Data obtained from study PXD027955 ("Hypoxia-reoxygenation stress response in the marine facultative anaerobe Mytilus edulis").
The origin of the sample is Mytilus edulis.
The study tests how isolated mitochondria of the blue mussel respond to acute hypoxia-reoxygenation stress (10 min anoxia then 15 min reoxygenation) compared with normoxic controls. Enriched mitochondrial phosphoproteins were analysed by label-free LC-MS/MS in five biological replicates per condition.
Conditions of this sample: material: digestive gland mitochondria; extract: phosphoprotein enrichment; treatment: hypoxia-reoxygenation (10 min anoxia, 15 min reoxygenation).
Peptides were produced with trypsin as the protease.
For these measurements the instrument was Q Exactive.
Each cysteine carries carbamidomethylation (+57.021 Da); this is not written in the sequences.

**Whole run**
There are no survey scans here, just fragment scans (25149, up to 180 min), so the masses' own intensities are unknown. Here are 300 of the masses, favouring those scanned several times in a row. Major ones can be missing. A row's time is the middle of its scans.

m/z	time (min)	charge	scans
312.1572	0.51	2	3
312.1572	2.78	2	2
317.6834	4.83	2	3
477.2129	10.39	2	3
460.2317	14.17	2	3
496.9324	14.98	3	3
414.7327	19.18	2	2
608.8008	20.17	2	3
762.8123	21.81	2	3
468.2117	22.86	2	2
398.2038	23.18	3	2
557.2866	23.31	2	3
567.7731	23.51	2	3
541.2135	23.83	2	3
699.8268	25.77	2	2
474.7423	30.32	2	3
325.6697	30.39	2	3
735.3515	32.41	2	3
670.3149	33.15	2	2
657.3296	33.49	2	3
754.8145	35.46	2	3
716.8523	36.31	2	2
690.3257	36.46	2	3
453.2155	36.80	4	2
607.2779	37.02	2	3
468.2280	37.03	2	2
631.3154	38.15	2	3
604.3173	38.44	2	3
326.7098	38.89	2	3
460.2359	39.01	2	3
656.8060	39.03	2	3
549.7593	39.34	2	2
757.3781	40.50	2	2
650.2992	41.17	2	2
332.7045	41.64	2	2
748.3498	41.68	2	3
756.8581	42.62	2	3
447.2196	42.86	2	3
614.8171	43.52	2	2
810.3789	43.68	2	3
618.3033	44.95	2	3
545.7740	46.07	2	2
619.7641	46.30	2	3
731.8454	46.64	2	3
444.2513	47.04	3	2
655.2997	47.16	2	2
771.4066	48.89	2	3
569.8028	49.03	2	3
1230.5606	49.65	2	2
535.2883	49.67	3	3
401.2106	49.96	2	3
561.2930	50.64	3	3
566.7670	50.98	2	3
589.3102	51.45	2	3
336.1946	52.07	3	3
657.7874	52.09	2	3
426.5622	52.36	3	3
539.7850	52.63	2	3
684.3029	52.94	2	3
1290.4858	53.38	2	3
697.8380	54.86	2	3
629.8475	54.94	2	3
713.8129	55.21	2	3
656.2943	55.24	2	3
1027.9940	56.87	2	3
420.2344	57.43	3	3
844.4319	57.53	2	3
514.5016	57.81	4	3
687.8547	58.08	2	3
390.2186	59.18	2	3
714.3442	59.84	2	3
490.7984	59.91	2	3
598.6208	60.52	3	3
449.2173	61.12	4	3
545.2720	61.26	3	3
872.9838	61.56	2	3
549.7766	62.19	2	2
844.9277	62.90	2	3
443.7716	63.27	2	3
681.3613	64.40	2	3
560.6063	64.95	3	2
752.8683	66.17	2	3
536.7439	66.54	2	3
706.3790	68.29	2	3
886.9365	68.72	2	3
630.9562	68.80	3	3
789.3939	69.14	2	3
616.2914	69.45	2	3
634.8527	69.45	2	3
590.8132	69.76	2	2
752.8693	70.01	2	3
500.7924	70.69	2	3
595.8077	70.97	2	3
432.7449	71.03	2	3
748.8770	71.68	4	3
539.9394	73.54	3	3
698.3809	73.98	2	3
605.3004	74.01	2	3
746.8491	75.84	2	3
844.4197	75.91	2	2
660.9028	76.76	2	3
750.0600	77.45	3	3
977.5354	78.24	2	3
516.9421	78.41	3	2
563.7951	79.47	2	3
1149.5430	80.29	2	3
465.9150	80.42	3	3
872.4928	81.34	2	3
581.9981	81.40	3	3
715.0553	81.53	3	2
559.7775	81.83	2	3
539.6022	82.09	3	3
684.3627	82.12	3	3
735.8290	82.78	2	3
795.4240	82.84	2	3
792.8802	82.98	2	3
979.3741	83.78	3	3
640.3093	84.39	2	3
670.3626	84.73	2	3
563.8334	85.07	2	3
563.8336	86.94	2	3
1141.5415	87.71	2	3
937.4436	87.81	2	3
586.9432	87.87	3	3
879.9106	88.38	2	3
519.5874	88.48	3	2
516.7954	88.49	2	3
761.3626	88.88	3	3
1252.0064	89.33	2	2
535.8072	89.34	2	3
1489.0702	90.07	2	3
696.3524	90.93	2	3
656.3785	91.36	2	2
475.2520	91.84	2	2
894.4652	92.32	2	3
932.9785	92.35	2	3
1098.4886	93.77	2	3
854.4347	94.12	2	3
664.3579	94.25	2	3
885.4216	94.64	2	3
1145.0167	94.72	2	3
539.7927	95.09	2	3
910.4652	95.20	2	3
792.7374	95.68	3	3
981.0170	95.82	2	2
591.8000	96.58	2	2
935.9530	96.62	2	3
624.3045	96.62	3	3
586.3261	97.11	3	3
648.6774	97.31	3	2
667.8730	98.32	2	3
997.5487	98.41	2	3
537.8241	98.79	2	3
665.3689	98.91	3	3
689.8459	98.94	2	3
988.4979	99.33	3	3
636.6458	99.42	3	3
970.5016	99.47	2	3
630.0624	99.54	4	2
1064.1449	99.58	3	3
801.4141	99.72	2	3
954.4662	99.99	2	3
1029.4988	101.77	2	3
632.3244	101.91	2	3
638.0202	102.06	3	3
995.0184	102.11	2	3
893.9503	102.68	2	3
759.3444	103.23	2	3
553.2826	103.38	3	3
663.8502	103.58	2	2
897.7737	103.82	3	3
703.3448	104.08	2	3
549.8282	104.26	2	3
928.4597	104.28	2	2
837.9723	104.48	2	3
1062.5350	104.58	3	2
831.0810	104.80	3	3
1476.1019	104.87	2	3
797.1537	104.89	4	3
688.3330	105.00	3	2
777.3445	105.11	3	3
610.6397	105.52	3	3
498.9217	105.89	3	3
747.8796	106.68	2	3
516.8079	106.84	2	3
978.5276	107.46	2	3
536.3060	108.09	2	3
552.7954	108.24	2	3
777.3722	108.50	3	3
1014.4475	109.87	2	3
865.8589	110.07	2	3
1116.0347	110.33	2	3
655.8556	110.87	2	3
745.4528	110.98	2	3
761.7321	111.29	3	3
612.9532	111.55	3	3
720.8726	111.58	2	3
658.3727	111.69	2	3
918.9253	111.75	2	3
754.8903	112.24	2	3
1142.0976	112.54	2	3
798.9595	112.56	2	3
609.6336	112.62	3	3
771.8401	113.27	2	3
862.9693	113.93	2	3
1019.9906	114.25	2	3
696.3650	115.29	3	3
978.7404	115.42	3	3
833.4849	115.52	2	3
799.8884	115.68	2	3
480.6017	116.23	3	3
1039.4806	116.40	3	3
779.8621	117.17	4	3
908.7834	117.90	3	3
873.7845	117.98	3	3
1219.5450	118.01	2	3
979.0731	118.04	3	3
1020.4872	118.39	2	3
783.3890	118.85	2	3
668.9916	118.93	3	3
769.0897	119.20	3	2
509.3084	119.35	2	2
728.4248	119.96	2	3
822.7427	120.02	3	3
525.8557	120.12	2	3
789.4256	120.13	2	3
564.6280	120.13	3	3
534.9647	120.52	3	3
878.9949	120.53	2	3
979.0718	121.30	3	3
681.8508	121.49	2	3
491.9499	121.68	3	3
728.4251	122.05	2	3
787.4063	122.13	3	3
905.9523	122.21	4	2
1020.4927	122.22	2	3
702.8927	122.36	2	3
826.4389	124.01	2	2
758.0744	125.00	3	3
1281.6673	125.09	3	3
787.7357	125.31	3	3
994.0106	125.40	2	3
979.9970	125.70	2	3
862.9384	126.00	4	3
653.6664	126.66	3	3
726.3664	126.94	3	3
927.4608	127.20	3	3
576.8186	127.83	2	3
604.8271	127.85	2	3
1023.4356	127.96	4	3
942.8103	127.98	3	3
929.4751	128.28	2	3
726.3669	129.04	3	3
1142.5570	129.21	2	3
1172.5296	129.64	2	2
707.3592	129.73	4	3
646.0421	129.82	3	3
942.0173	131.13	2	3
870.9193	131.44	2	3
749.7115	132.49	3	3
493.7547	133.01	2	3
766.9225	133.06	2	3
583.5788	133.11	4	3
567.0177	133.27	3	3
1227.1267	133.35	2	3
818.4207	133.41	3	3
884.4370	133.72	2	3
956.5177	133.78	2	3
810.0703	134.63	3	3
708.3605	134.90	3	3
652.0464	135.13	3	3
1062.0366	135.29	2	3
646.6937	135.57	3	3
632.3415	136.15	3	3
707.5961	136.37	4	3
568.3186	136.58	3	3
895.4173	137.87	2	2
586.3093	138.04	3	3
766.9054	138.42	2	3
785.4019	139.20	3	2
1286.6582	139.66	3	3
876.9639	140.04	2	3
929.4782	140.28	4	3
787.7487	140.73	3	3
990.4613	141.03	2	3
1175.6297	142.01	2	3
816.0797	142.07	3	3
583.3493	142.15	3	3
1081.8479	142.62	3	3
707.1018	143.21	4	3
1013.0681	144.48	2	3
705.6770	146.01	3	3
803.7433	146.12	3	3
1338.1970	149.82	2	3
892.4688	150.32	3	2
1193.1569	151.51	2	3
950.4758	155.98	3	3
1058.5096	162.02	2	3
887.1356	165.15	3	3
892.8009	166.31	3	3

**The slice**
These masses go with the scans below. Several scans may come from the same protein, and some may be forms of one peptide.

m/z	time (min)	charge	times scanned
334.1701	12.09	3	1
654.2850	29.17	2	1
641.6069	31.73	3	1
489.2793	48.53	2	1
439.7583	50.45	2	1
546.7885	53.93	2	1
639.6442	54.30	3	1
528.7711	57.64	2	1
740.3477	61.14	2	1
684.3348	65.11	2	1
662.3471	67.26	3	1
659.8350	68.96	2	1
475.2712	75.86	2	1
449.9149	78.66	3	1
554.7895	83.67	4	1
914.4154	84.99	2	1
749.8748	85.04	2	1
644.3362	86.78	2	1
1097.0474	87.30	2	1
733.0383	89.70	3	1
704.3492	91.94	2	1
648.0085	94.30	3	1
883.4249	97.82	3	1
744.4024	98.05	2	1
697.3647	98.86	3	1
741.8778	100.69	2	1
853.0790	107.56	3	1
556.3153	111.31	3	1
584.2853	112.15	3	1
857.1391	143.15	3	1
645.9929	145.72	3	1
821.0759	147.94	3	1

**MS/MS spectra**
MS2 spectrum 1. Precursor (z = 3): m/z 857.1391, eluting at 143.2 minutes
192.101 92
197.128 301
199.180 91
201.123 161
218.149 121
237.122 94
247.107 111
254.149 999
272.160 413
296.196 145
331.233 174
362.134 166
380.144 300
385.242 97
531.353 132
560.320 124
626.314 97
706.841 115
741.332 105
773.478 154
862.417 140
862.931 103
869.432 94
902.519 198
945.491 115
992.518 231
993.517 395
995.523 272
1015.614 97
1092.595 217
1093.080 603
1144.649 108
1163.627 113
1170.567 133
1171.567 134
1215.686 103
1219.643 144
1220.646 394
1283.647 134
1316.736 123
Sequence: ASLLPVVSQDDKTAEIEIESILAK (0.99)
Source protein: RMDN3 (MEDL_47983, A0A8S3TVW5)
Marked peaks: 218.149 -> y2 | 331.233 -> y3 | 531.353 -> y5 | 773.478 -> y7 | 902.519 -> y8 | 1015.614 -> y9 | 1144.649 -> y10 | 1215.686 -> y11 | 1316.736 -> y12 | 945.491 -> y17^2+ | 1093.080 -> y20^2+ | 272.160 -> b3 | 385.242 -> b4 | 201.123 -> y2-17 | 254.149 -> b3-18 | 993.517 -> b10-17 | 197.128 -> internal PV | 296.196 -> internal PVV | 626.314 -> internal PVVSQD
Another precursor seems to contribute: YTDIGAVGFDLWQVK, charge 2, m/z 856.44; its peaks: 380.144 -> b3 | 560.320 -> y4 | 992.518 -> y8 | 1219.643 -> y11

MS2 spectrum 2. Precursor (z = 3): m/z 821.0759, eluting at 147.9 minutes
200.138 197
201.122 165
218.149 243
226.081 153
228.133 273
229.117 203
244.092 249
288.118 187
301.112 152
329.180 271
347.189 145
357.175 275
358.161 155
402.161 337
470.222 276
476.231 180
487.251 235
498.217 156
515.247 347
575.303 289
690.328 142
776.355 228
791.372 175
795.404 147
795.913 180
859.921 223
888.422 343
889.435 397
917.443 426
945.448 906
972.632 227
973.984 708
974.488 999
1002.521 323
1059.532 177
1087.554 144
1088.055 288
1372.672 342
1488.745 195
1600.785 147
Sequence: TGENIIDEFRDLIGPTDVEEAK (0.99)
Source protein: NME8 (MEDL_10408, A0A8S3QGN5)
Marked peaks: 218.149 -> y2 | 347.189 -> y3 | 476.231 -> y4 | 575.303 -> y5 | 690.328 -> y6 | 791.372 -> y7 | 888.422 -> y8 | 945.448 -> y9 | 795.404 -> y14^2+ | 859.921 -> y15^2+ | 917.443 -> y16^2+ | 973.984 -> y17^2+ | 1087.554 -> y19^2+ | 288.118 -> b3 | 402.161 -> b4 | 515.247 -> b5 | 200.138 -> y2-18 | 201.122 -> y2-17 | 329.180 -> y3-18 | 498.217 -> b5-17 | 487.251 -> a5 | 226.081 -> internal EN-18 | 228.133 -> internal NI | 229.117 -> internal ID | 244.092 -> internal EN | 301.112 -> internal GEN | 357.175 -> internal ENI | 358.161 -> internal IDE | 795.913 -> y14^2+ iso1 | 974.488 -> y17^2+ iso1 | 1088.055 -> y19^2+ iso1

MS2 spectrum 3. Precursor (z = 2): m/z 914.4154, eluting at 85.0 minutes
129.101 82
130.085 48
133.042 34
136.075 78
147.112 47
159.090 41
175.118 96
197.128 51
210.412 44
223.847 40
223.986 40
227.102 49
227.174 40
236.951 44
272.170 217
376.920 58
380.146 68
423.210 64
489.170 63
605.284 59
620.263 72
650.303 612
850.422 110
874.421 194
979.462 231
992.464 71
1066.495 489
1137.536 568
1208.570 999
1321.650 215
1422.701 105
Sequence: ASSCTIAASESLPFACR (0.90)
Source protein: D-octopine dehydrogenase (OcDH, M1FHV2)
Marked peaks: 175.118 -> y1 | 650.303 -> y5 | 850.422 -> y7 | 979.462 -> y8 | 1066.495 -> y9 | 1137.536 -> y10 | 1208.570 -> y11 | 1321.650 -> y12 | 1422.701 -> y13 | 620.263 -> b6 | 489.170 -> b5-18 | 133.042 -> Imm-C(cam)

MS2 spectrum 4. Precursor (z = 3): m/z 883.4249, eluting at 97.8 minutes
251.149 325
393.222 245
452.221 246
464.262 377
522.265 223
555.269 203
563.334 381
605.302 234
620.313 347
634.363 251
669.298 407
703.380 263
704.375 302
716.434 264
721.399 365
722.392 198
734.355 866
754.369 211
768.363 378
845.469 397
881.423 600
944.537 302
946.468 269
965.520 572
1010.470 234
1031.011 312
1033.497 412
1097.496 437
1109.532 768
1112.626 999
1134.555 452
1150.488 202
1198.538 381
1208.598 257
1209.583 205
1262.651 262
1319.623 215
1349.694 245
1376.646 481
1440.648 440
Sequence: LHGGSPANFLDVGGGATSNQVM[+15.9949]EAFR (0.99)
Source protein: LSC2 (MEDL_37674, A0A8S3T1M2)
Marked peaks: 393.222 -> y3 | 522.265 -> y4 | 669.298 -> y5 | 768.363 -> y6 | 1010.470 -> y8 | 1097.496 -> y9 | 1198.538 -> y10 | 1440.648 -> y14 | 251.149 -> b2 | 452.221 -> b5 | 620.313 -> b7 | 734.355 -> b8 | 881.423 -> b9 | 1109.532 -> b11 | 555.269 -> b11^2+ | 1208.598 -> b12 | 605.302 -> y5-64 | 946.468 -> y8-64 | 1033.497 -> y9-64 | 1134.555 -> y10-64 | 1319.623 -> y13-64 | 1376.646 -> y14-64

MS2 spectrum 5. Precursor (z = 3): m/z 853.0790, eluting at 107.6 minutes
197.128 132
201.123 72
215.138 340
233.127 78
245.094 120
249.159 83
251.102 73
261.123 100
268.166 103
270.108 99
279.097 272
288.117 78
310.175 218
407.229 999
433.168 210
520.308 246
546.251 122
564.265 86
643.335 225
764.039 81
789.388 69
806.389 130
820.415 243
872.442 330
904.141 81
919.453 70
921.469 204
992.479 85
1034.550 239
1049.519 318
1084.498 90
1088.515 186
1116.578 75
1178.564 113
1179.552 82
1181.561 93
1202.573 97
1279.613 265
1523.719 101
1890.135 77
Sequence: YDATLIEINPM[+15.9949]TEGATGQDIPYK via the M+1 peak (0.95)
Source protein: LSC2 (MEDL_37674, A0A8S3T1M2)
Marked peaks: 310.175 -> y2 | 407.229 -> y3 | 520.308 -> y4 | 820.415 -> y7 | 921.469 -> y8 | 1049.519 -> y10 | 1178.564 -> y11 | 1279.613 -> y12 | 1523.719 -> y14 | 279.097 -> b2 | 564.265 -> b5 | 806.389 -> b7 | 433.168 -> b4-18 | 546.251 -> b5-18 | 251.102 -> a2 | 197.128 -> internal TL-18 | 215.138 -> internal TL | 233.127 -> internal PY-28 | 245.094 -> internal PM[+15.9949] | 261.123 -> internal PY | 270.108 -> internal DAT-18 | 288.117 -> internal DAT

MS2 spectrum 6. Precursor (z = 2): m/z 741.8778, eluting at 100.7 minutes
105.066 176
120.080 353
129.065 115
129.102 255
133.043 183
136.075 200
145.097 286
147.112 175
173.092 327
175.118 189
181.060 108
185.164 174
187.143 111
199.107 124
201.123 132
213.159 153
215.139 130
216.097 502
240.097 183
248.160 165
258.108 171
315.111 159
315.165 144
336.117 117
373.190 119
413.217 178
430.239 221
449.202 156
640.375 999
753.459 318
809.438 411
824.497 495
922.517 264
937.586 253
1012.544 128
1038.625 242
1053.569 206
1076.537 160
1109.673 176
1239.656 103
Sequence: TAEQMLGYDLITK (0.99)
Source protein: LSC2 (MEDL_37674, A0A8S3T1M2)
Marked peaks: 147.112 -> y1 | 248.160 -> y2 | 809.438 -> y7 | 922.517 -> y8 | 1053.569 -> y9 | 173.092 -> b2 | 129.102 -> y1-18 | 145.097 -> a2 | 336.117 -> internal GYD | 373.190 -> internal QML | 449.202 -> internal LGYD | 136.075 -> Imm-Y

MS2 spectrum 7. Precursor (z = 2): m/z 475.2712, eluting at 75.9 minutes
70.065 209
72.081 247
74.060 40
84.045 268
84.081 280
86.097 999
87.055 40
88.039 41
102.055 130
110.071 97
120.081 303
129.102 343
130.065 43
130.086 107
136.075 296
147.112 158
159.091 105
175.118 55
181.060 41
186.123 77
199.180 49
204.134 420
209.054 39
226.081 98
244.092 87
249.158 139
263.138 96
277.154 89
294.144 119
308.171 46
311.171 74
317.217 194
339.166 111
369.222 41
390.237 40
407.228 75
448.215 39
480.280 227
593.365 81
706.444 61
Sequence: ENLLYIGK (0.99)
Source protein: RMDN3 (MEDL_47983, A0A8S3TVW5)
Marked peaks: 147.112 -> y1 | 204.134 -> y2 | 317.217 -> y3 | 480.280 -> y4 | 593.365 -> y5 | 706.444 -> y6 | 244.092 -> b2 | 129.102 -> y1-18 | 130.086 -> y1-17 | 186.123 -> y2-18 | 226.081 -> b2-18 | 339.166 -> b3-18 | 102.055 -> a1 | 249.158 -> internal LY-28 | 277.154 -> internal LY | 390.237 -> internal LLY | 84.045 -> Imm-E-18 | 84.081 -> Imm-K-17 | 86.097 -> Imm-L/I | 87.055 -> Imm-N | 136.075 -> Imm-Y

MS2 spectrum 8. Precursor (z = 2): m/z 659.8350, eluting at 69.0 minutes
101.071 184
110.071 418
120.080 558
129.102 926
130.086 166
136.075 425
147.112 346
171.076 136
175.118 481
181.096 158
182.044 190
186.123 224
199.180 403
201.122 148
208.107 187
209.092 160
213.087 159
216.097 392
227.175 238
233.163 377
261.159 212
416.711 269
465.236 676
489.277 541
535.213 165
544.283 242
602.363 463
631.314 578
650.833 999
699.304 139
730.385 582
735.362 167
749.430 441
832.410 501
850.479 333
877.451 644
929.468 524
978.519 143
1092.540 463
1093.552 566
Sequence: QPDQTFISGVAR (0.90)
Source protein: HECT-type E3 ubiquitin transferase (MEDL_43243, A0A8S3TA28)
Marked peaks: 175.118 -> y1 | 489.277 -> y5 | 602.363 -> y6 | 749.430 -> y7 | 850.479 -> y8 | 978.519 -> y9 | 1093.552 -> y10 | 208.107 -> b2-18 | 209.092 -> b2-17 | 699.304 -> b6-18 | 101.071 -> a1 | 650.833 -> p-18^2+ | 120.080 -> Imm-F
Another precursor seems to contribute: ILSQFVSPNTGR, charge 2, m/z 659.86; its peaks: 227.175 -> b2 | 544.283 -> y5 | 631.314 -> y6 | 730.385 -> y7 | 877.451 -> y8 | 1092.540 -> y10

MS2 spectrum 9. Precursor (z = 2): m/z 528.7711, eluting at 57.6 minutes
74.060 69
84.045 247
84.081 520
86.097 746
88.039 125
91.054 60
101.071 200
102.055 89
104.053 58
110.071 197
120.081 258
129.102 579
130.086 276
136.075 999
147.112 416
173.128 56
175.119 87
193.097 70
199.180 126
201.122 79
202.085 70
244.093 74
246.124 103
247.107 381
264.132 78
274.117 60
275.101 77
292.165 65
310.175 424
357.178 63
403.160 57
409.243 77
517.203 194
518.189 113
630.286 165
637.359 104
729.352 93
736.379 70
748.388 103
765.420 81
Sequence: QYQDLVYK (0.99)
Source protein: SLK (MEDL_49682, A0A8S3U181)
Marked peaks: 147.112 -> y1 | 310.175 -> y2 | 409.243 -> y3 | 637.359 -> y5 | 765.420 -> y6 | 129.102 -> y1-18 | 130.086 -> y1-17 | 292.165 -> y2-18 | 748.388 -> y6-17 | 274.117 -> b2-18 | 275.101 -> b2-17 | 403.160 -> b3-17 | 517.203 -> b4-18 | 518.189 -> b4-17 | 630.286 -> b5-18 | 729.352 -> b6-18 | 101.071 -> a1 | 264.132 -> a2 | 244.093 -> internal QD | 357.178 -> internal QDL | 84.045 -> Imm-Q-17 | 84.081 -> Imm-K-17 | 86.097 -> Imm-L/I | 88.039 -> Imm-D | 136.075 -> Imm-Y

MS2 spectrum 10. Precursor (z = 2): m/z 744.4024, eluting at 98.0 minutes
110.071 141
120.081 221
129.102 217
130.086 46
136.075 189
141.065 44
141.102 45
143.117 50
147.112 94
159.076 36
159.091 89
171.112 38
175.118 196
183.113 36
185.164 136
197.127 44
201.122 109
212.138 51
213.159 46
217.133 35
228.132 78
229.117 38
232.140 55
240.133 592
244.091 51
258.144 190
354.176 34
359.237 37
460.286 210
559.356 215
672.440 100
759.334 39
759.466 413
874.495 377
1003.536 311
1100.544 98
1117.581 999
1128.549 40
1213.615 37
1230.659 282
Sequence: GTVINEDSLVTALR (0.90)
Source protein: D-isomer specific 2-hydroxyacid dehydrogenase NAD-binding domain-containing protein (MEDL_66808, A0A8S3VJZ0)
Marked peaks: 175.118 -> y1 | 359.237 -> y3 | 460.286 -> y4 | 559.356 -> y5 | 672.440 -> y6 | 759.466 -> y7 | 874.495 -> y8 | 1003.536 -> y9 | 1117.581 -> y10 | 1230.659 -> y11 | 159.076 -> b2 | 258.144 -> b3 | 1100.544 -> y10-17 | 141.065 -> b2-18 | 240.133 -> b3-18 | 183.113 -> internal TV-18 | 185.164 -> internal VI-28 | 201.122 -> internal TV | 213.159 -> internal VI | 228.132 -> internal IN | 244.091 -> internal NE

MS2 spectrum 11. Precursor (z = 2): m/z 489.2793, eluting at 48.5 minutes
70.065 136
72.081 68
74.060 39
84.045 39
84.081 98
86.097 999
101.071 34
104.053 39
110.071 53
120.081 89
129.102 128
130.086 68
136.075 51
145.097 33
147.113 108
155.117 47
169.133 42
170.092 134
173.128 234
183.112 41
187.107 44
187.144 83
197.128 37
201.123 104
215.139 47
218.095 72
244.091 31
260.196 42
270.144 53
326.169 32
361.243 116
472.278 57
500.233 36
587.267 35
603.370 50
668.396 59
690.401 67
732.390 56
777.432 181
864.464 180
Sequence: LSSSIETLK (0.98)
Source protein: RMDN3 (MEDL_47983, A0A8S3TVW5)
Marked peaks: 147.113 -> y1 | 260.196 -> y2 | 361.243 -> y3 | 603.370 -> y5 | 690.401 -> y6 | 777.432 -> y7 | 864.464 -> y8 | 201.123 -> b2 | 129.102 -> y1-18 | 130.086 -> y1-17 | 472.278 -> y4-18 | 183.112 -> b2-18 | 270.144 -> b3-18 | 173.128 -> a2 | 187.144 -> internal TL-28 | 197.128 -> internal TL-18 | 215.139 -> internal TL | 74.060 -> Imm-T | 84.045 -> Imm-E-18 | 84.081 -> Imm-K-17 | 86.097 -> Imm-L/I

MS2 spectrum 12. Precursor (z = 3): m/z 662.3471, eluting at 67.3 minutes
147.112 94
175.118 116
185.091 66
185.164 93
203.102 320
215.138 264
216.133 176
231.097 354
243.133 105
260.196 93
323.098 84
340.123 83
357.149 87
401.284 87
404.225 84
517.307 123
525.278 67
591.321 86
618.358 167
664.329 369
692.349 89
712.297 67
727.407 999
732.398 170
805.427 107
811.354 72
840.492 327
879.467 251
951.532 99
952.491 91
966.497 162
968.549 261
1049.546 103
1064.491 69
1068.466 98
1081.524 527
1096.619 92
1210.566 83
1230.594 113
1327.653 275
Sequence: TEIVSKPPQEMEVQEIK (0.90)
Source protein: SLK (MEDL_49682, A0A8S3U181)
Marked peaks: 147.112 -> y1 | 260.196 -> y2 | 1230.594 -> y10 | 1327.653 -> y11 | 664.329 -> y11^2+ | 231.097 -> b2 | 203.102 -> a2 | 712.297 -> internal PPQEME
Another precursor seems to contribute: NNQQLPNDILR, charge 2, m/z 662.86; its peaks: 175.118 -> y1 | 357.149 -> b3 | 401.284 -> y3 | 727.407 -> y6 | 840.492 -> y7 | 968.549 -> y8

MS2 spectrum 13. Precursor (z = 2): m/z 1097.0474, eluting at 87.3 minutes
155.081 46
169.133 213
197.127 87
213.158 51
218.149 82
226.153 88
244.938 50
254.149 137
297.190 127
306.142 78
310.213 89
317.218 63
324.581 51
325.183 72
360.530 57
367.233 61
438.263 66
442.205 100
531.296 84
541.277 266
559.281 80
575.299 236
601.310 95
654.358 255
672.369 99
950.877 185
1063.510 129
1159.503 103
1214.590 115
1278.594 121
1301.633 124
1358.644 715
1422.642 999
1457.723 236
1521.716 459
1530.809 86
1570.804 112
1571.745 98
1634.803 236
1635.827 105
Sequence: SFAGPVLVGSSQGGM[+15.9949]NIEEVAK (0.90)
Source protein: LSC2 (MEDL_37674, A0A8S3T1M2)
Marked peaks: 218.149 -> y2 | 317.218 -> y3 | 575.299 -> y5 | 1063.510 -> y10 | 1278.594 -> y12 | 1422.642 -> y14 | 1521.716 -> y15 | 1634.803 -> y16 | 306.142 -> b3 | 559.281 -> b6 | 672.369 -> b7 | 1214.590 -> y12-64 | 1301.633 -> y13-64 | 1358.644 -> y14-64 | 1457.723 -> y15-64 | 1570.804 -> y16-64 | 442.205 -> b5-18 | 541.277 -> b6-18 | 654.358 -> b7-18 | 155.081 -> internal GP | 169.133 -> internal PV-28 | 197.127 -> internal PV | 213.158 -> internal VL | 254.149 -> internal GPV | 310.213 -> internal PVL | 325.183 -> internal AGPV | 367.233 -> internal GPVL

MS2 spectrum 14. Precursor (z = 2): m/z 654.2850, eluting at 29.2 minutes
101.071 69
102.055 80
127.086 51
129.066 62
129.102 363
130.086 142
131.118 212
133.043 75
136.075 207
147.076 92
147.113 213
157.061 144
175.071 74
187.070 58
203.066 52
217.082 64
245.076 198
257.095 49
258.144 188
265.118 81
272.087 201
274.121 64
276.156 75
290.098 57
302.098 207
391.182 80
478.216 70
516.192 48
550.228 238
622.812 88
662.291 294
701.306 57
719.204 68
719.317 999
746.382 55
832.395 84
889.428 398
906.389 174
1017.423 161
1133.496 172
Sequence: SSDEGLGPSSDEK (0.99)
Source protein: SLK (MEDL_49682, A0A8S3U181)
Marked peaks: 147.113 -> y1 | 276.156 -> y2 | 391.182 -> y3 | 478.216 -> y4 | 662.291 -> y6 | 719.317 -> y7 | 832.395 -> y8 | 889.428 -> y9 | 1133.496 -> y11 | 175.071 -> b2 | 290.098 -> b3 | 129.102 -> y1-18 | 130.086 -> y1-17 | 258.144 -> y2-18 | 701.306 -> y7-18 | 157.061 -> b2-18 | 272.087 -> b3-18 | 147.076 -> a2 | 187.070 -> internal EG | 203.066 -> internal SD | 217.082 -> internal DE-28 | 245.076 -> internal DE | 302.098 -> internal DEG | 516.192 -> internal PSSDE | 102.055 -> Imm-E

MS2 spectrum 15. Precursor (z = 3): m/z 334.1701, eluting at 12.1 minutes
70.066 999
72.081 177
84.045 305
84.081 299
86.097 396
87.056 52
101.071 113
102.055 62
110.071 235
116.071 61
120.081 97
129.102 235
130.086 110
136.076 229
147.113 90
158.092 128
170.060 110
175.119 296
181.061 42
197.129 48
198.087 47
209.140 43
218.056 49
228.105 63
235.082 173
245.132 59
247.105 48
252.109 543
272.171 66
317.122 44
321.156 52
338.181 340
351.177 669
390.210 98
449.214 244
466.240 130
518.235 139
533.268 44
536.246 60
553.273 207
Sequence: NHVPSQYR (0.99)
Source protein: ABCG8 (MEDL_32609, A0A8S3SLC7)
Marked peaks: 175.119 -> y1 | 338.181 -> y2 | 466.240 -> y3 | 553.273 -> y4 | 252.109 -> b2 | 351.177 -> b3 | 158.092 -> y1-17 | 321.156 -> y2-17 | 449.214 -> y3-17 | 536.246 -> y4-17 | 235.082 -> b2-17 | 518.235 -> b5-17 | 87.056 -> a1 | 197.129 -> internal VP | 70.066 -> Imm-P | 72.081 -> Imm-V | 84.045 -> Imm-Q-17 | 101.071 -> Imm-Q | 110.071 -> Imm-H | 136.076 -> Imm-Y

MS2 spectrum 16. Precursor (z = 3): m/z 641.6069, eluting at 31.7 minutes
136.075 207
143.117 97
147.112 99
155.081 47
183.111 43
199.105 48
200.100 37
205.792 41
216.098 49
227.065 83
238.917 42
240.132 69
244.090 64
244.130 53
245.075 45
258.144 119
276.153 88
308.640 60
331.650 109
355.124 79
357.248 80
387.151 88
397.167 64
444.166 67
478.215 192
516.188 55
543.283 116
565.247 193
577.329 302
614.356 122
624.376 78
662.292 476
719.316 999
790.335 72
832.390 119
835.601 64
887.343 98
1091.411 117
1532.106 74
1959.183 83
Against scan 14, the neutral mass is about 615.24 Da heavier. Recurring here: that scan's y1, y2, y4, y6, y7 and y8.
Sequence: EDQDKSSDEGLGPSSDEK (0.99)
Source protein: SLK (MEDL_49682, A0A8S3U181)
Marked peaks: 147.112 -> y1 | 276.153 -> y2 | 478.215 -> y4 | 565.247 -> y5 | 662.292 -> y6 | 331.650 -> y6^2+ | 719.316 -> y7 | 832.390 -> y8 | 245.075 -> b2 | 790.335 -> b7 | 1091.411 -> b10 | 258.144 -> y2-18 | 227.065 -> b2-18 | 355.124 -> b3-18 | 387.151 -> b7-17^2+ | 887.343 -> b8-18 | 444.166 -> b8-18^2+ | 155.081 -> internal GP | 216.098 -> internal DQ-28 | 244.090 -> internal DQ | 244.130 -> internal DK | 516.188 -> internal PSSDE

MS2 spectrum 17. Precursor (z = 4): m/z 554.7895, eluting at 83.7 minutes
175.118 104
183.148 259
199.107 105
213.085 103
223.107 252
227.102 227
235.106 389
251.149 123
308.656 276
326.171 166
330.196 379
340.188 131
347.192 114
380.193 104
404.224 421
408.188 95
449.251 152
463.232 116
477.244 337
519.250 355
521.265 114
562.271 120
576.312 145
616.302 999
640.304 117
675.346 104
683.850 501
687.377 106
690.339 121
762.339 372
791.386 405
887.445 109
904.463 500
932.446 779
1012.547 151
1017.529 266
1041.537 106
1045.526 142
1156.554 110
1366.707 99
Sequence: YPEIHPIPLDHLTQSQAEK (0.90)
Source protein: Mitochondrial pyruvate carrier-like protein,Mitochondrial pyruvate carrier 1,Probable mitochondrial pyruvate carrier 1 (MEDL_38706, A0A8S3T180)
Marked peaks: 347.192 -> y3 | 690.339 -> y6 | 791.386 -> y7 | 904.463 -> y8 | 1041.537 -> y9 | 521.265 -> y9^2+ | 1156.554 -> y10 | 1366.707 -> y12 | 683.850 -> y12^2+ | 640.304 -> b5 | 887.445 -> y8-17 | 675.346 -> y12-17^2+ | 326.171 -> internal PLD | 340.188 -> internal PEI | 380.193 -> internal EIH | 477.244 -> internal PEIH | 576.312 -> internal PLDHL | 687.377 -> internal PEIHPI

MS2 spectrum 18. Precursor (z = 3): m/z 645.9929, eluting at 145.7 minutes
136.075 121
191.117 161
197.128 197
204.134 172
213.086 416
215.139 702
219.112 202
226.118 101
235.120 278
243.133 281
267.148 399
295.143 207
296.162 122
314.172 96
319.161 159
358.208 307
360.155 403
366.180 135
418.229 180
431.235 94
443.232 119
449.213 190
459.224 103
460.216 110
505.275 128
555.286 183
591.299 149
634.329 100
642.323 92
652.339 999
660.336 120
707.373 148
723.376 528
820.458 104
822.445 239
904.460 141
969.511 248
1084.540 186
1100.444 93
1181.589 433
Sequence: ELAFFFPDFVAPHVDGK (0.99)
Source protein: NME8 (MEDL_10408, A0A8S3QGN5)
Marked peaks: 204.134 -> y2 | 319.161 -> y3 | 418.229 -> y4 | 555.286 -> y5 | 652.339 -> y6 | 723.376 -> y7 | 822.445 -> y8 | 969.511 -> y9 | 1084.540 -> y10 | 1181.589 -> y11 | 591.299 -> y11^2+ | 243.133 -> b2 | 314.172 -> b3 | 634.329 -> y6-18 | 296.162 -> b3-18 | 443.232 -> b4-18 | 215.139 -> a2 | 191.117 -> internal AF-28 | 213.086 -> internal PD | 219.112 -> internal AF | 235.120 -> internal PH | 267.148 -> internal FF-28 | 295.143 -> internal FF | 360.155 -> internal FPD | 366.180 -> internal AFF | 449.213 -> internal PHVD | 459.224 -> internal PDFV

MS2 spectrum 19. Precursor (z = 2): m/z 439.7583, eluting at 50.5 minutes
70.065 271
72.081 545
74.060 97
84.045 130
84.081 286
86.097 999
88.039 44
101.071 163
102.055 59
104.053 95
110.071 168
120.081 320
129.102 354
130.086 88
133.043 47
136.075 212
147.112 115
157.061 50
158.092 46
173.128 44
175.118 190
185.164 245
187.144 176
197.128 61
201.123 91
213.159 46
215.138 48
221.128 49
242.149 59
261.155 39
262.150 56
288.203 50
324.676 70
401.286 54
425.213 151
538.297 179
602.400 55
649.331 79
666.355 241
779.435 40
Sequence: VLQIYSR (0.99)
Source protein: ABCG8 (MEDL_32609, A0A8S3SLC7)
Marked peaks: 175.118 -> y1 | 262.150 -> y2 | 425.213 -> y3 | 538.297 -> y4 | 666.355 -> y5 | 779.435 -> y6 | 213.159 -> b2 | 158.092 -> y1-17 | 649.331 -> y5-17 | 324.676 -> y5-18^2+ | 185.164 -> a2 | 242.149 -> internal LQ | 72.081 -> Imm-V | 84.045 -> Imm-Q-17 | 86.097 -> Imm-L/I | 101.071 -> Imm-Q | 136.075 -> Imm-Y

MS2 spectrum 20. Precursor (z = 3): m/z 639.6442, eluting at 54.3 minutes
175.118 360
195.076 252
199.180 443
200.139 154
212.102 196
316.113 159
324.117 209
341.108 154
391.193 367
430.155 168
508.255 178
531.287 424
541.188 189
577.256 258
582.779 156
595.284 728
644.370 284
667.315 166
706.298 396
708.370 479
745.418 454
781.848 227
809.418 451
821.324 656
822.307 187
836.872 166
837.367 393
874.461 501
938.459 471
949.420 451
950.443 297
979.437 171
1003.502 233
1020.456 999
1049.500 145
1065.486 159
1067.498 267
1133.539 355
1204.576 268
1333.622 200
Sequence: ILQNDEAIAKDEADTDR (0.99)
Source protein: Ras-related protein Rab (MEDL_65765, A0A8S3VDL1)
Marked peaks: 175.118 -> y1 | 391.193 -> y3 | 577.256 -> y5 | 706.298 -> y6 | 821.324 -> y7 | 949.420 -> y8 | 1020.456 -> y9 | 1133.539 -> y10 | 1204.576 -> y11 | 1333.622 -> y12 | 667.315 -> y12^2+ | 781.848 -> y14^2+ | 836.872 -> y15-18^2+ | 837.367 -> y15-17^2+ | 199.180 -> a2 | 200.139 -> internal AK | 316.113 -> internal DEA | 430.155 -> internal NDEA

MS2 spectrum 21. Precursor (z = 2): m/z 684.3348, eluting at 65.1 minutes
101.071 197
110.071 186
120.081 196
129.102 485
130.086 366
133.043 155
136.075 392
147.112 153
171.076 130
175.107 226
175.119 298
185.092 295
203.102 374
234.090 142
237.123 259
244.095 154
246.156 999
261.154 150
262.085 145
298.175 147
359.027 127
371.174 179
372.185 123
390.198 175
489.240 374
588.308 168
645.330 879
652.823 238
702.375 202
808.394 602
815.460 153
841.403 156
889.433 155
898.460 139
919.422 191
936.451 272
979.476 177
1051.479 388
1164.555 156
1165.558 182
Sequence: CTYQLAQIEGGK (0.98)
Source protein: RMDN3 (MEDL_47983, A0A8S3TVW5)
Marked peaks: 147.112 -> y1 | 261.154 -> y3 | 390.198 -> y4 | 702.375 -> y7 | 815.460 -> y8 | 262.085 -> b2 | 129.102 -> y1-18 | 130.086 -> y1-17 | 372.185 -> y4-18 | 133.043 -> a1 | 234.090 -> a2 | 101.071 -> Imm-Q | 136.075 -> Imm-Y
Another precursor seems to contribute: TTLDQYGVGADAR, charge 2, m/z 683.83; its peaks: 175.119 -> y1 | 203.102 -> b2 | 246.156 -> y2 | 489.240 -> y5 | 588.308 -> y6 | 645.330 -> y7 | 808.394 -> y8 | 936.451 -> y9 | 1051.479 -> y10 | 1164.555 -> y11

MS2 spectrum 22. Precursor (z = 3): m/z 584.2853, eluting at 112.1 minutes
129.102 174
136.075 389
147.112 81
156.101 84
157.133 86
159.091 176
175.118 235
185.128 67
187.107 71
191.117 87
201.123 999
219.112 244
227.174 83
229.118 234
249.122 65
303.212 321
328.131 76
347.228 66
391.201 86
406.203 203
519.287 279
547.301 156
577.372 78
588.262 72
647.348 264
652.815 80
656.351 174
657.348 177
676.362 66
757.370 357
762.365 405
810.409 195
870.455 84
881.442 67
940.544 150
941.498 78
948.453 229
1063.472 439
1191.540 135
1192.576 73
Sequence: DIFALQDWSQEDKR (0.99)
Source protein: LSC2 (MEDL_37674, A0A8S3T1M2)
Marked peaks: 175.118 -> y1 | 303.212 -> y2 | 762.365 -> y6 | 948.453 -> y7 | 1063.472 -> y8 | 1191.540 -> y9 | 652.815 -> y10^2+ | 229.118 -> b2 | 201.123 -> a2 | 157.133 -> internal AL-28 | 185.128 -> internal AL | 191.117 -> internal FA-28 | 219.112 -> internal FA | 159.091 -> Imm-W

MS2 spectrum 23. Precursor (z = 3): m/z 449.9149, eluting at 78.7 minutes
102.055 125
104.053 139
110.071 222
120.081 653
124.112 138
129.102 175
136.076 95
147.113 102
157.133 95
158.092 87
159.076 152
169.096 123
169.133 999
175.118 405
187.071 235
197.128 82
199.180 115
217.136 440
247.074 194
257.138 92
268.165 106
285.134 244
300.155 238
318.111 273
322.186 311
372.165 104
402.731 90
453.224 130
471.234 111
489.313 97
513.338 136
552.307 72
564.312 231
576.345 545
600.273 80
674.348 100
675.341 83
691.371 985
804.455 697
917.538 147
Sequence: LMDALIDSSVKR (0.99)
Source protein: ABCG8 (MEDL_32609, A0A8S3SLC7)
Marked peaks: 175.118 -> y1 | 489.313 -> y4 | 576.345 -> y5 | 691.371 -> y6 | 804.455 -> y7 | 402.731 -> y7^2+ | 917.538 -> y8 | 552.307 -> y10^2+ | 158.092 -> y1-17 | 674.348 -> y6-17 | 217.136 -> a2 | 159.076 -> internal DA-28 | 187.071 -> internal DA | 247.074 -> internal MD | 300.155 -> internal DAL | 318.111 -> internal MDA | 104.053 -> Imm-M

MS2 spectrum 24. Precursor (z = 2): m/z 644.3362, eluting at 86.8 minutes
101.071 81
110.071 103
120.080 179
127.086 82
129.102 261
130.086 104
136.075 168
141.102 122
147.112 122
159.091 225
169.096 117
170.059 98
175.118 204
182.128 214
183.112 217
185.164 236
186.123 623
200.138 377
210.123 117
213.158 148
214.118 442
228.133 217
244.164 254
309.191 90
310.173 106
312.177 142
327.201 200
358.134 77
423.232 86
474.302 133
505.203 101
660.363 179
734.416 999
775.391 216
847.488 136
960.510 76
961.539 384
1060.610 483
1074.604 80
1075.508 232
Sequence: VLNWDADTVVR (0.99)
Source protein: Ras-related protein Rab (MEDL_65765, A0A8S3VDL1)
Marked peaks: 175.118 -> y1 | 474.302 -> y4 | 660.363 -> y6 | 775.391 -> y7 | 1075.508 -> y9 | 213.158 -> b2 | 327.201 -> b3 | 309.191 -> b3-18 | 310.173 -> b3-17 | 185.164 -> a2 | 159.091 -> Imm-W

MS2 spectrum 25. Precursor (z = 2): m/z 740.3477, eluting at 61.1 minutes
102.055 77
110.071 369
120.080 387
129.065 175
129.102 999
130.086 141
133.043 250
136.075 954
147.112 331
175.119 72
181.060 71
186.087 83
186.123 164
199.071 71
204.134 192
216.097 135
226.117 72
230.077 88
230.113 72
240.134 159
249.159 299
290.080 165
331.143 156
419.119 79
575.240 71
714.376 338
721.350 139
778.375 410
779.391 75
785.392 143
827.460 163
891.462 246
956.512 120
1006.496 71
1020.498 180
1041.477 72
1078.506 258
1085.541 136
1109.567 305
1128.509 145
Sequence: LGCEELGGM[+15.9949]EQLK (0.99)
Source protein: 3-phosphoinositide-dependent protein kinase 1 (MEDL_51394, A0A8S3U5A1)
Marked peaks: 147.112 -> y1 | 721.350 -> y6 | 778.375 -> y7 | 891.462 -> y8 | 1020.498 -> y9 | 331.143 -> b3 | 129.102 -> y1-18 | 130.086 -> y1-17 | 714.376 -> y7-64 | 827.460 -> y8-64 | 1085.541 -> y10-64 | 102.055 -> Imm-E | 133.043 -> Imm-C(cam)

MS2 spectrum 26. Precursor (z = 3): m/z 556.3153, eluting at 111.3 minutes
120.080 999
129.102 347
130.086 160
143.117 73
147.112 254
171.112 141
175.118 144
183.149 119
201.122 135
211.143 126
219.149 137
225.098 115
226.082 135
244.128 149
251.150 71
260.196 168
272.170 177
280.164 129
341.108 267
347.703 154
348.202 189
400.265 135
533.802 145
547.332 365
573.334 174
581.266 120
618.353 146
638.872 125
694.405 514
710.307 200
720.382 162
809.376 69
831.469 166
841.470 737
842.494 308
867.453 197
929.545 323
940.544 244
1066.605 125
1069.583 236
Sequence: SGVFPLHSWVPSIIK (0.90)
Source protein: NADH-ubiquinone oxidoreductase chain 2 (A0A2C9PH01)
Marked peaks: 147.112 -> y1 | 260.196 -> y2 | 929.545 -> y8 | 1066.605 -> y9 | 533.802 -> y9^2+ | 638.872 -> y11^2+ | 244.128 -> b3 | 129.102 -> y1-18 | 130.086 -> y1-17 | 720.382 -> b7-18 | 348.202 -> internal PLH | 120.080 -> Imm-F

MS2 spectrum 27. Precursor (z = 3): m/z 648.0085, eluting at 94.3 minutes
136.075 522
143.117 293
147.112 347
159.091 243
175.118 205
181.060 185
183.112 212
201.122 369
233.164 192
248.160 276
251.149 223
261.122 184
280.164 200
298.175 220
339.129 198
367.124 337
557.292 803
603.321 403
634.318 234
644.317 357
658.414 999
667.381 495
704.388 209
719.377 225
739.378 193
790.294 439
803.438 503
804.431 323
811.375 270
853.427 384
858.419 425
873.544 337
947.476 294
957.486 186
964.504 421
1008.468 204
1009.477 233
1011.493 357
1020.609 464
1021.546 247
Sequence: QDGTQYDIFSKPSLITK via the M+1 peak (0.80)
Source protein: D-octopine dehydrogenase (OcDH, M1FHV2), if the peptide is right
Marked peaks: 147.112 -> y1 | 248.160 -> y2 | 658.414 -> y6 | 873.544 -> y8 | 1020.609 -> y9 | 790.294 -> b7-18 | 280.164 -> internal PSL-18 | 298.175 -> internal PSL | 136.075 -> Imm-Y

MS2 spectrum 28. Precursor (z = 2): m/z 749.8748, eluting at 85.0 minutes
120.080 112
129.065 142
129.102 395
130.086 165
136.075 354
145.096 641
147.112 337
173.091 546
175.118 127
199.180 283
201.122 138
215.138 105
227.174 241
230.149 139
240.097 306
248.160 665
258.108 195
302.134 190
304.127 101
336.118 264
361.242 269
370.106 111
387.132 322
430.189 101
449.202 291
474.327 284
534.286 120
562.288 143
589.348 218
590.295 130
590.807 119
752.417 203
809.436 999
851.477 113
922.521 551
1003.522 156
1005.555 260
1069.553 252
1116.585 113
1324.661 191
Compared with scan 6, this peptide measures about 15.99 Da heavier. Shared peaks include that scan's b2, y1, y2, y7 and y8. Moved by the same mass: that scan's y9 to 1069.553.
Sequence: TAEQM[+15.9949]LGYDLITK (0.99)
Source protein: LSC2 (MEDL_37674, A0A8S3T1M2)
Marked peaks: 147.112 -> y1 | 248.160 -> y2 | 361.242 -> y3 | 474.327 -> y4 | 589.348 -> y5 | 752.417 -> y6 | 809.436 -> y7 | 922.521 -> y8 | 1069.553 -> y9 | 173.091 -> b2 | 302.134 -> b3 | 430.189 -> b4 | 129.102 -> y1-18 | 130.086 -> y1-17 | 230.149 -> y2-18 | 1005.555 -> y9-64 | 145.096 -> a2 | 199.180 -> internal LI-28 | 215.138 -> internal IT | 227.174 -> internal LI | 240.097 -> internal EQ-18 | 258.108 -> internal EQ | 336.118 -> internal GYD | 449.202 -> internal LGYD | 136.075 -> Imm-Y

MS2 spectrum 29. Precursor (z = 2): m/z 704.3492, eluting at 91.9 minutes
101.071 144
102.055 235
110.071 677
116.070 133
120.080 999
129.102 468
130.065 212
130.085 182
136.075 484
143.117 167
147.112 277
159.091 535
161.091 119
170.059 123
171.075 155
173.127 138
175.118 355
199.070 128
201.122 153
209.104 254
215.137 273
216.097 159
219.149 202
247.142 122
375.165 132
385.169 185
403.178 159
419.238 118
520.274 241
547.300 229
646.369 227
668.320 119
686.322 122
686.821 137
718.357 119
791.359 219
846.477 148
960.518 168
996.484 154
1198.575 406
Sequence: TSEENSLVQMLR via the M+1 peak (0.99)
Source protein: HECT-type E3 ubiquitin transferase (MEDL_43243, A0A8S3TA28)
Marked peaks: 175.118 -> y1 | 419.238 -> y3 | 547.300 -> y4 | 646.369 -> y5 | 846.477 -> y7 | 960.518 -> y8 | 171.075 -> b2-18 | 161.091 -> a2 | 101.071 -> Imm-Q | 102.055 -> Imm-E

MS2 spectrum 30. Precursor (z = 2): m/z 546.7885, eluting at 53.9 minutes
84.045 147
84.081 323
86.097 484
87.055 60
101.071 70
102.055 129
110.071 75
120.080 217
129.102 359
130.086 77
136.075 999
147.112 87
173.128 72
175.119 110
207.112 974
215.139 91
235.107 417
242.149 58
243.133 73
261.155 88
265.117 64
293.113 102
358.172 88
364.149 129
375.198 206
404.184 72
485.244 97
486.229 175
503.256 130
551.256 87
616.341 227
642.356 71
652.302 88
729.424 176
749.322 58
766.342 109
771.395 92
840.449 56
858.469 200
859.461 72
Sequence: AYELLQNNK (0.99)
Source protein: RMDN3 (MEDL_47983, A0A8S3TVW5)
Marked peaks: 147.112 -> y1 | 261.155 -> y2 | 375.198 -> y3 | 503.256 -> y4 | 616.341 -> y5 | 729.424 -> y6 | 858.469 -> y7 | 235.107 -> b2 | 364.149 -> b3 | 129.102 -> y1-18 | 130.086 -> y1-17 | 358.172 -> y3-17 | 485.244 -> y4-18 | 486.229 -> y4-17 | 840.449 -> y7-18 | 207.112 -> a2 | 215.139 -> internal EL-28 | 242.149 -> internal LQ | 243.133 -> internal EL | 265.117 -> internal YE-28 | 293.113 -> internal YE | 84.045 -> Imm-E-18 | 84.081 -> Imm-K-17 | 86.097 -> Imm-L/I | 87.055 -> Imm-N | 101.071 -> Imm-Q | 102.055 -> Imm-E | 136.075 -> Imm-Y

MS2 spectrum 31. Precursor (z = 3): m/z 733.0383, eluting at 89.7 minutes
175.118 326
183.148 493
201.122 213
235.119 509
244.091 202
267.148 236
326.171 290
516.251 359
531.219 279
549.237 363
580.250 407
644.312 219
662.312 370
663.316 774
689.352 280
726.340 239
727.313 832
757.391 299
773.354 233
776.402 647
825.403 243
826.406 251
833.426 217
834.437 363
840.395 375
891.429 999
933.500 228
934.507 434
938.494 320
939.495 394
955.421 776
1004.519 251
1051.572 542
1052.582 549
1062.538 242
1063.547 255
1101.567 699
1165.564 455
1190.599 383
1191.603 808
Sequence: ENPHAIIKEPIDIFNGM[+15.9949]SR (0.90)
Source protein: LSC2 (MEDL_37674, A0A8S3T1M2)
Marked peaks: 175.118 -> y1 | 580.250 -> y5 | 727.313 -> y6 | 840.395 -> y7 | 955.421 -> y8 | 1165.564 -> y10 | 244.091 -> b2 | 549.237 -> b5 | 662.312 -> b6 | 516.251 -> y5-64 | 663.316 -> y6-64 | 776.402 -> y7-64 | 891.429 -> y8-64 | 1101.567 -> y10-64 | 531.219 -> b5-18 | 644.312 -> b6-18 | 757.391 -> b7-18 | 326.171 -> internal PID

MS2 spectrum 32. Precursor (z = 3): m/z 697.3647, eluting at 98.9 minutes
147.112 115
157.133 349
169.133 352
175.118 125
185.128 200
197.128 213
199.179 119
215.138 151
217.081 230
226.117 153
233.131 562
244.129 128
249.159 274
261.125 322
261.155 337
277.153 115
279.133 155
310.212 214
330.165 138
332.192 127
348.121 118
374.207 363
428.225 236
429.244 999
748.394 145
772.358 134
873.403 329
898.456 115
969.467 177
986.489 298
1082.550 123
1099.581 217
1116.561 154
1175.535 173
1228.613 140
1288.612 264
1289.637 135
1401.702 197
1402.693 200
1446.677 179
Sequence: M[+15.9949]LLLTEGPHLYYVDPANK (0.90)
Source protein: a variant or close relative of 3-phosphoinositide-dependent protein kinase 1 (MEDL_51394, A0A8S3U5A1)
Marked peaks: 147.112 -> y1 | 261.155 -> y2 | 332.192 -> y3 | 429.244 -> y4 | 969.467 -> y8 | 1082.550 -> y9 | 261.125 -> b2 | 374.207 -> b3 | 244.129 -> y2-17 | 197.128 -> b2-64 | 310.212 -> b3-64 | 233.131 -> a2

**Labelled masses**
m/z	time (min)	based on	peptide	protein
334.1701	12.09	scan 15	NHVPSQYR	ABCG8 (A0A8S3SLC7)
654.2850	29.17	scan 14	SSDEGLGPSSDEK	SLK (A0A8S3U181)
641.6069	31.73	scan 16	EDQDKSSDEGLGPSSDEK	SLK (A0A8S3U181)
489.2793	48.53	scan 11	LSSSIETLK	RMDN3 (A0A8S3TVW5)
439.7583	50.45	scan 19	VLQIYSR	ABCG8 (A0A8S3SLC7)
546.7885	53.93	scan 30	AYELLQNNK	RMDN3 (A0A8S3TVW5)
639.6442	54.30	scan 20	ILQNDEAIAKDEADTDR	Ras-related protein Rab (A0A8S3VDL1)
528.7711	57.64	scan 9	QYQDLVYK	SLK (A0A8S3U181)
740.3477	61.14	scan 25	LGCEELGGM[+15.9949]EQLK	3-phosphoinositide-dependent protein kinase 1 (A0A8S3U5A1)
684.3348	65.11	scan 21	CTYQLAQIEGGK	RMDN3 (A0A8S3TVW5)
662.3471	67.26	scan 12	TEIVSKPPQEMEVQEIK	SLK (A0A8S3U181)
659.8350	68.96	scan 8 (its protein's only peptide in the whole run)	QPDQTFISGVAR	HECT-type E3 ubiquitin transferase (A0A8S3TA28) (rests on one peptide)
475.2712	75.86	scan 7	ENLLYIGK	RMDN3 (A0A8S3TVW5)
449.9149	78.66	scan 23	LMDALIDSSVKR	ABCG8 (A0A8S3SLC7)
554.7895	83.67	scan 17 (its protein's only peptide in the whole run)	YPEIHPIPLDHLTQSQAEK	Mitochondrial pyruvate carrier-like protein,Mitochondrial pyruvate carrier 1,Probable mitochondrial pyruvate carrier 1 (A0A8S3T180) (rests on one peptide)
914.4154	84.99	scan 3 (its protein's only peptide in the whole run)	ASSCTIAASESLPFACR	OcDH (rests on one peptide)
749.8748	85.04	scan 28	TAEQM[+15.9949]LGYDLITK	LSC2 (A0A8S3T1M2)
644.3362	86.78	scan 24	VLNWDADTVVR	Ras-related protein Rab (A0A8S3VDL1)
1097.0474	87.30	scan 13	SFAGPVLVGSSQGGM[+15.9949]NIEEVAK	LSC2 (A0A8S3T1M2)
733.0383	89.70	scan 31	ENPHAIIKEPIDIFNGM[+15.9949]SR	LSC2 (A0A8S3T1M2)
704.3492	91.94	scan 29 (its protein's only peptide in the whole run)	TSEENSLVQMLR via the M+1 peak	HECT-type E3 ubiquitin transferase (A0A8S3TA28) (rests on one peptide)
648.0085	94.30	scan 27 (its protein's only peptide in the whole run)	QDGTQYDIFSKPSLITK via the M+1 peak (uncertain)	OcDH, if the peptide is right (rests on one peptide)
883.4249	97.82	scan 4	LHGGSPANFLDVGGGATSNQVM[+15.9949]EAFR	LSC2 (A0A8S3T1M2)
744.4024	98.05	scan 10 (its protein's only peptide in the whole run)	GTVINEDSLVTALR	D-isomer specific 2-hydroxyacid dehydrogenase NAD-binding domain-containing protein (A0A8S3VJZ0) (rests on one peptide)
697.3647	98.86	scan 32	M[+15.9949]LLLTEGPHLYYVDPANK	a variant or close relative of 3-phosphoinositide-dependent protein kinase 1 (A0A8S3U5A1)
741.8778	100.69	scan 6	TAEQMLGYDLITK	LSC2 (A0A8S3T1M2)
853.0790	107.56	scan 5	YDATLIEINPM[+15.9949]TEGATGQDIPYK via the M+1 peak	LSC2 (A0A8S3T1M2)
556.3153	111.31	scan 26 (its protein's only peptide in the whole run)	SGVFPLHSWVPSIIK	NADH-ubiquinone oxidoreductase chain 2 (A0A2C9PH01) (rests on one peptide)
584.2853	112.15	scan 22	DIFALQDWSQEDKR	LSC2 (A0A8S3T1M2)
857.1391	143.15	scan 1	ASLLPVVSQDDKTAEIEIESILAK	RMDN3 (A0A8S3TVW5)
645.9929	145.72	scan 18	ELAFFFPDFVAPHVDGK	NME8 (A0A8S3QGN5)
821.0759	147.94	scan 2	TGENIIDEFRDLIGPTDVEEAK	NME8 (A0A8S3QGN5)

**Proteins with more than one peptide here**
- Scans 1, 7, 11, 21 and 30: 5 peptides of RMDN3 (MEDL_47983, A0A8S3TVW5). These scans cover residues 32-40, 131-139, 155-166, 294-301 and 319-342 of its 346 residues.
- Scans 2 and 18: 2 peptides of NME8 (MEDL_10408, A0A8S3QGN5). These scans cover residues 250-271 and 278-294 of its 792 residues.
- Scans 4, 5, 6, 13, 22, 28 and 31: 6 peptides of LSC2 (MEDL_37674, A0A8S3T1M2). These scans cover residues 121-133, 165-205, 240-262, 282-295 and 332-357 of its 422 residues.
- Scans 8 and 29: 2 peptides of HECT-type E3 ubiquitin transferase (MEDL_43243, A0A8S3TA28). These scans cover residues 385-396 and 726-737 of its 2345 residues.
- Scans 9, 12, 14 and 16: 4 peptides of SLK (MEDL_49682, A0A8S3U181). These scans cover residues 498-515, 646-662 and 849-856 of its 1788 residues.
- Scans 15, 19 and 23: 3 peptides of ABCG8 (MEDL_32609, A0A8S3SLC7). These scans cover residues 831-838, 997-1003 and 1363-1374 of its 1398 residues.
- Scans 20 and 24: 2 peptides of Ras-related protein Rab (MEDL_65765, A0A8S3VDL1). These scans cover residues 52-62 and 179-195 of its 214 residues.
- Scans 25 and 32: 2 peptides of 3-phosphoinositide-dependent protein kinase 1 (MEDL_51394, A0A8S3U5A1) or of its close relatives.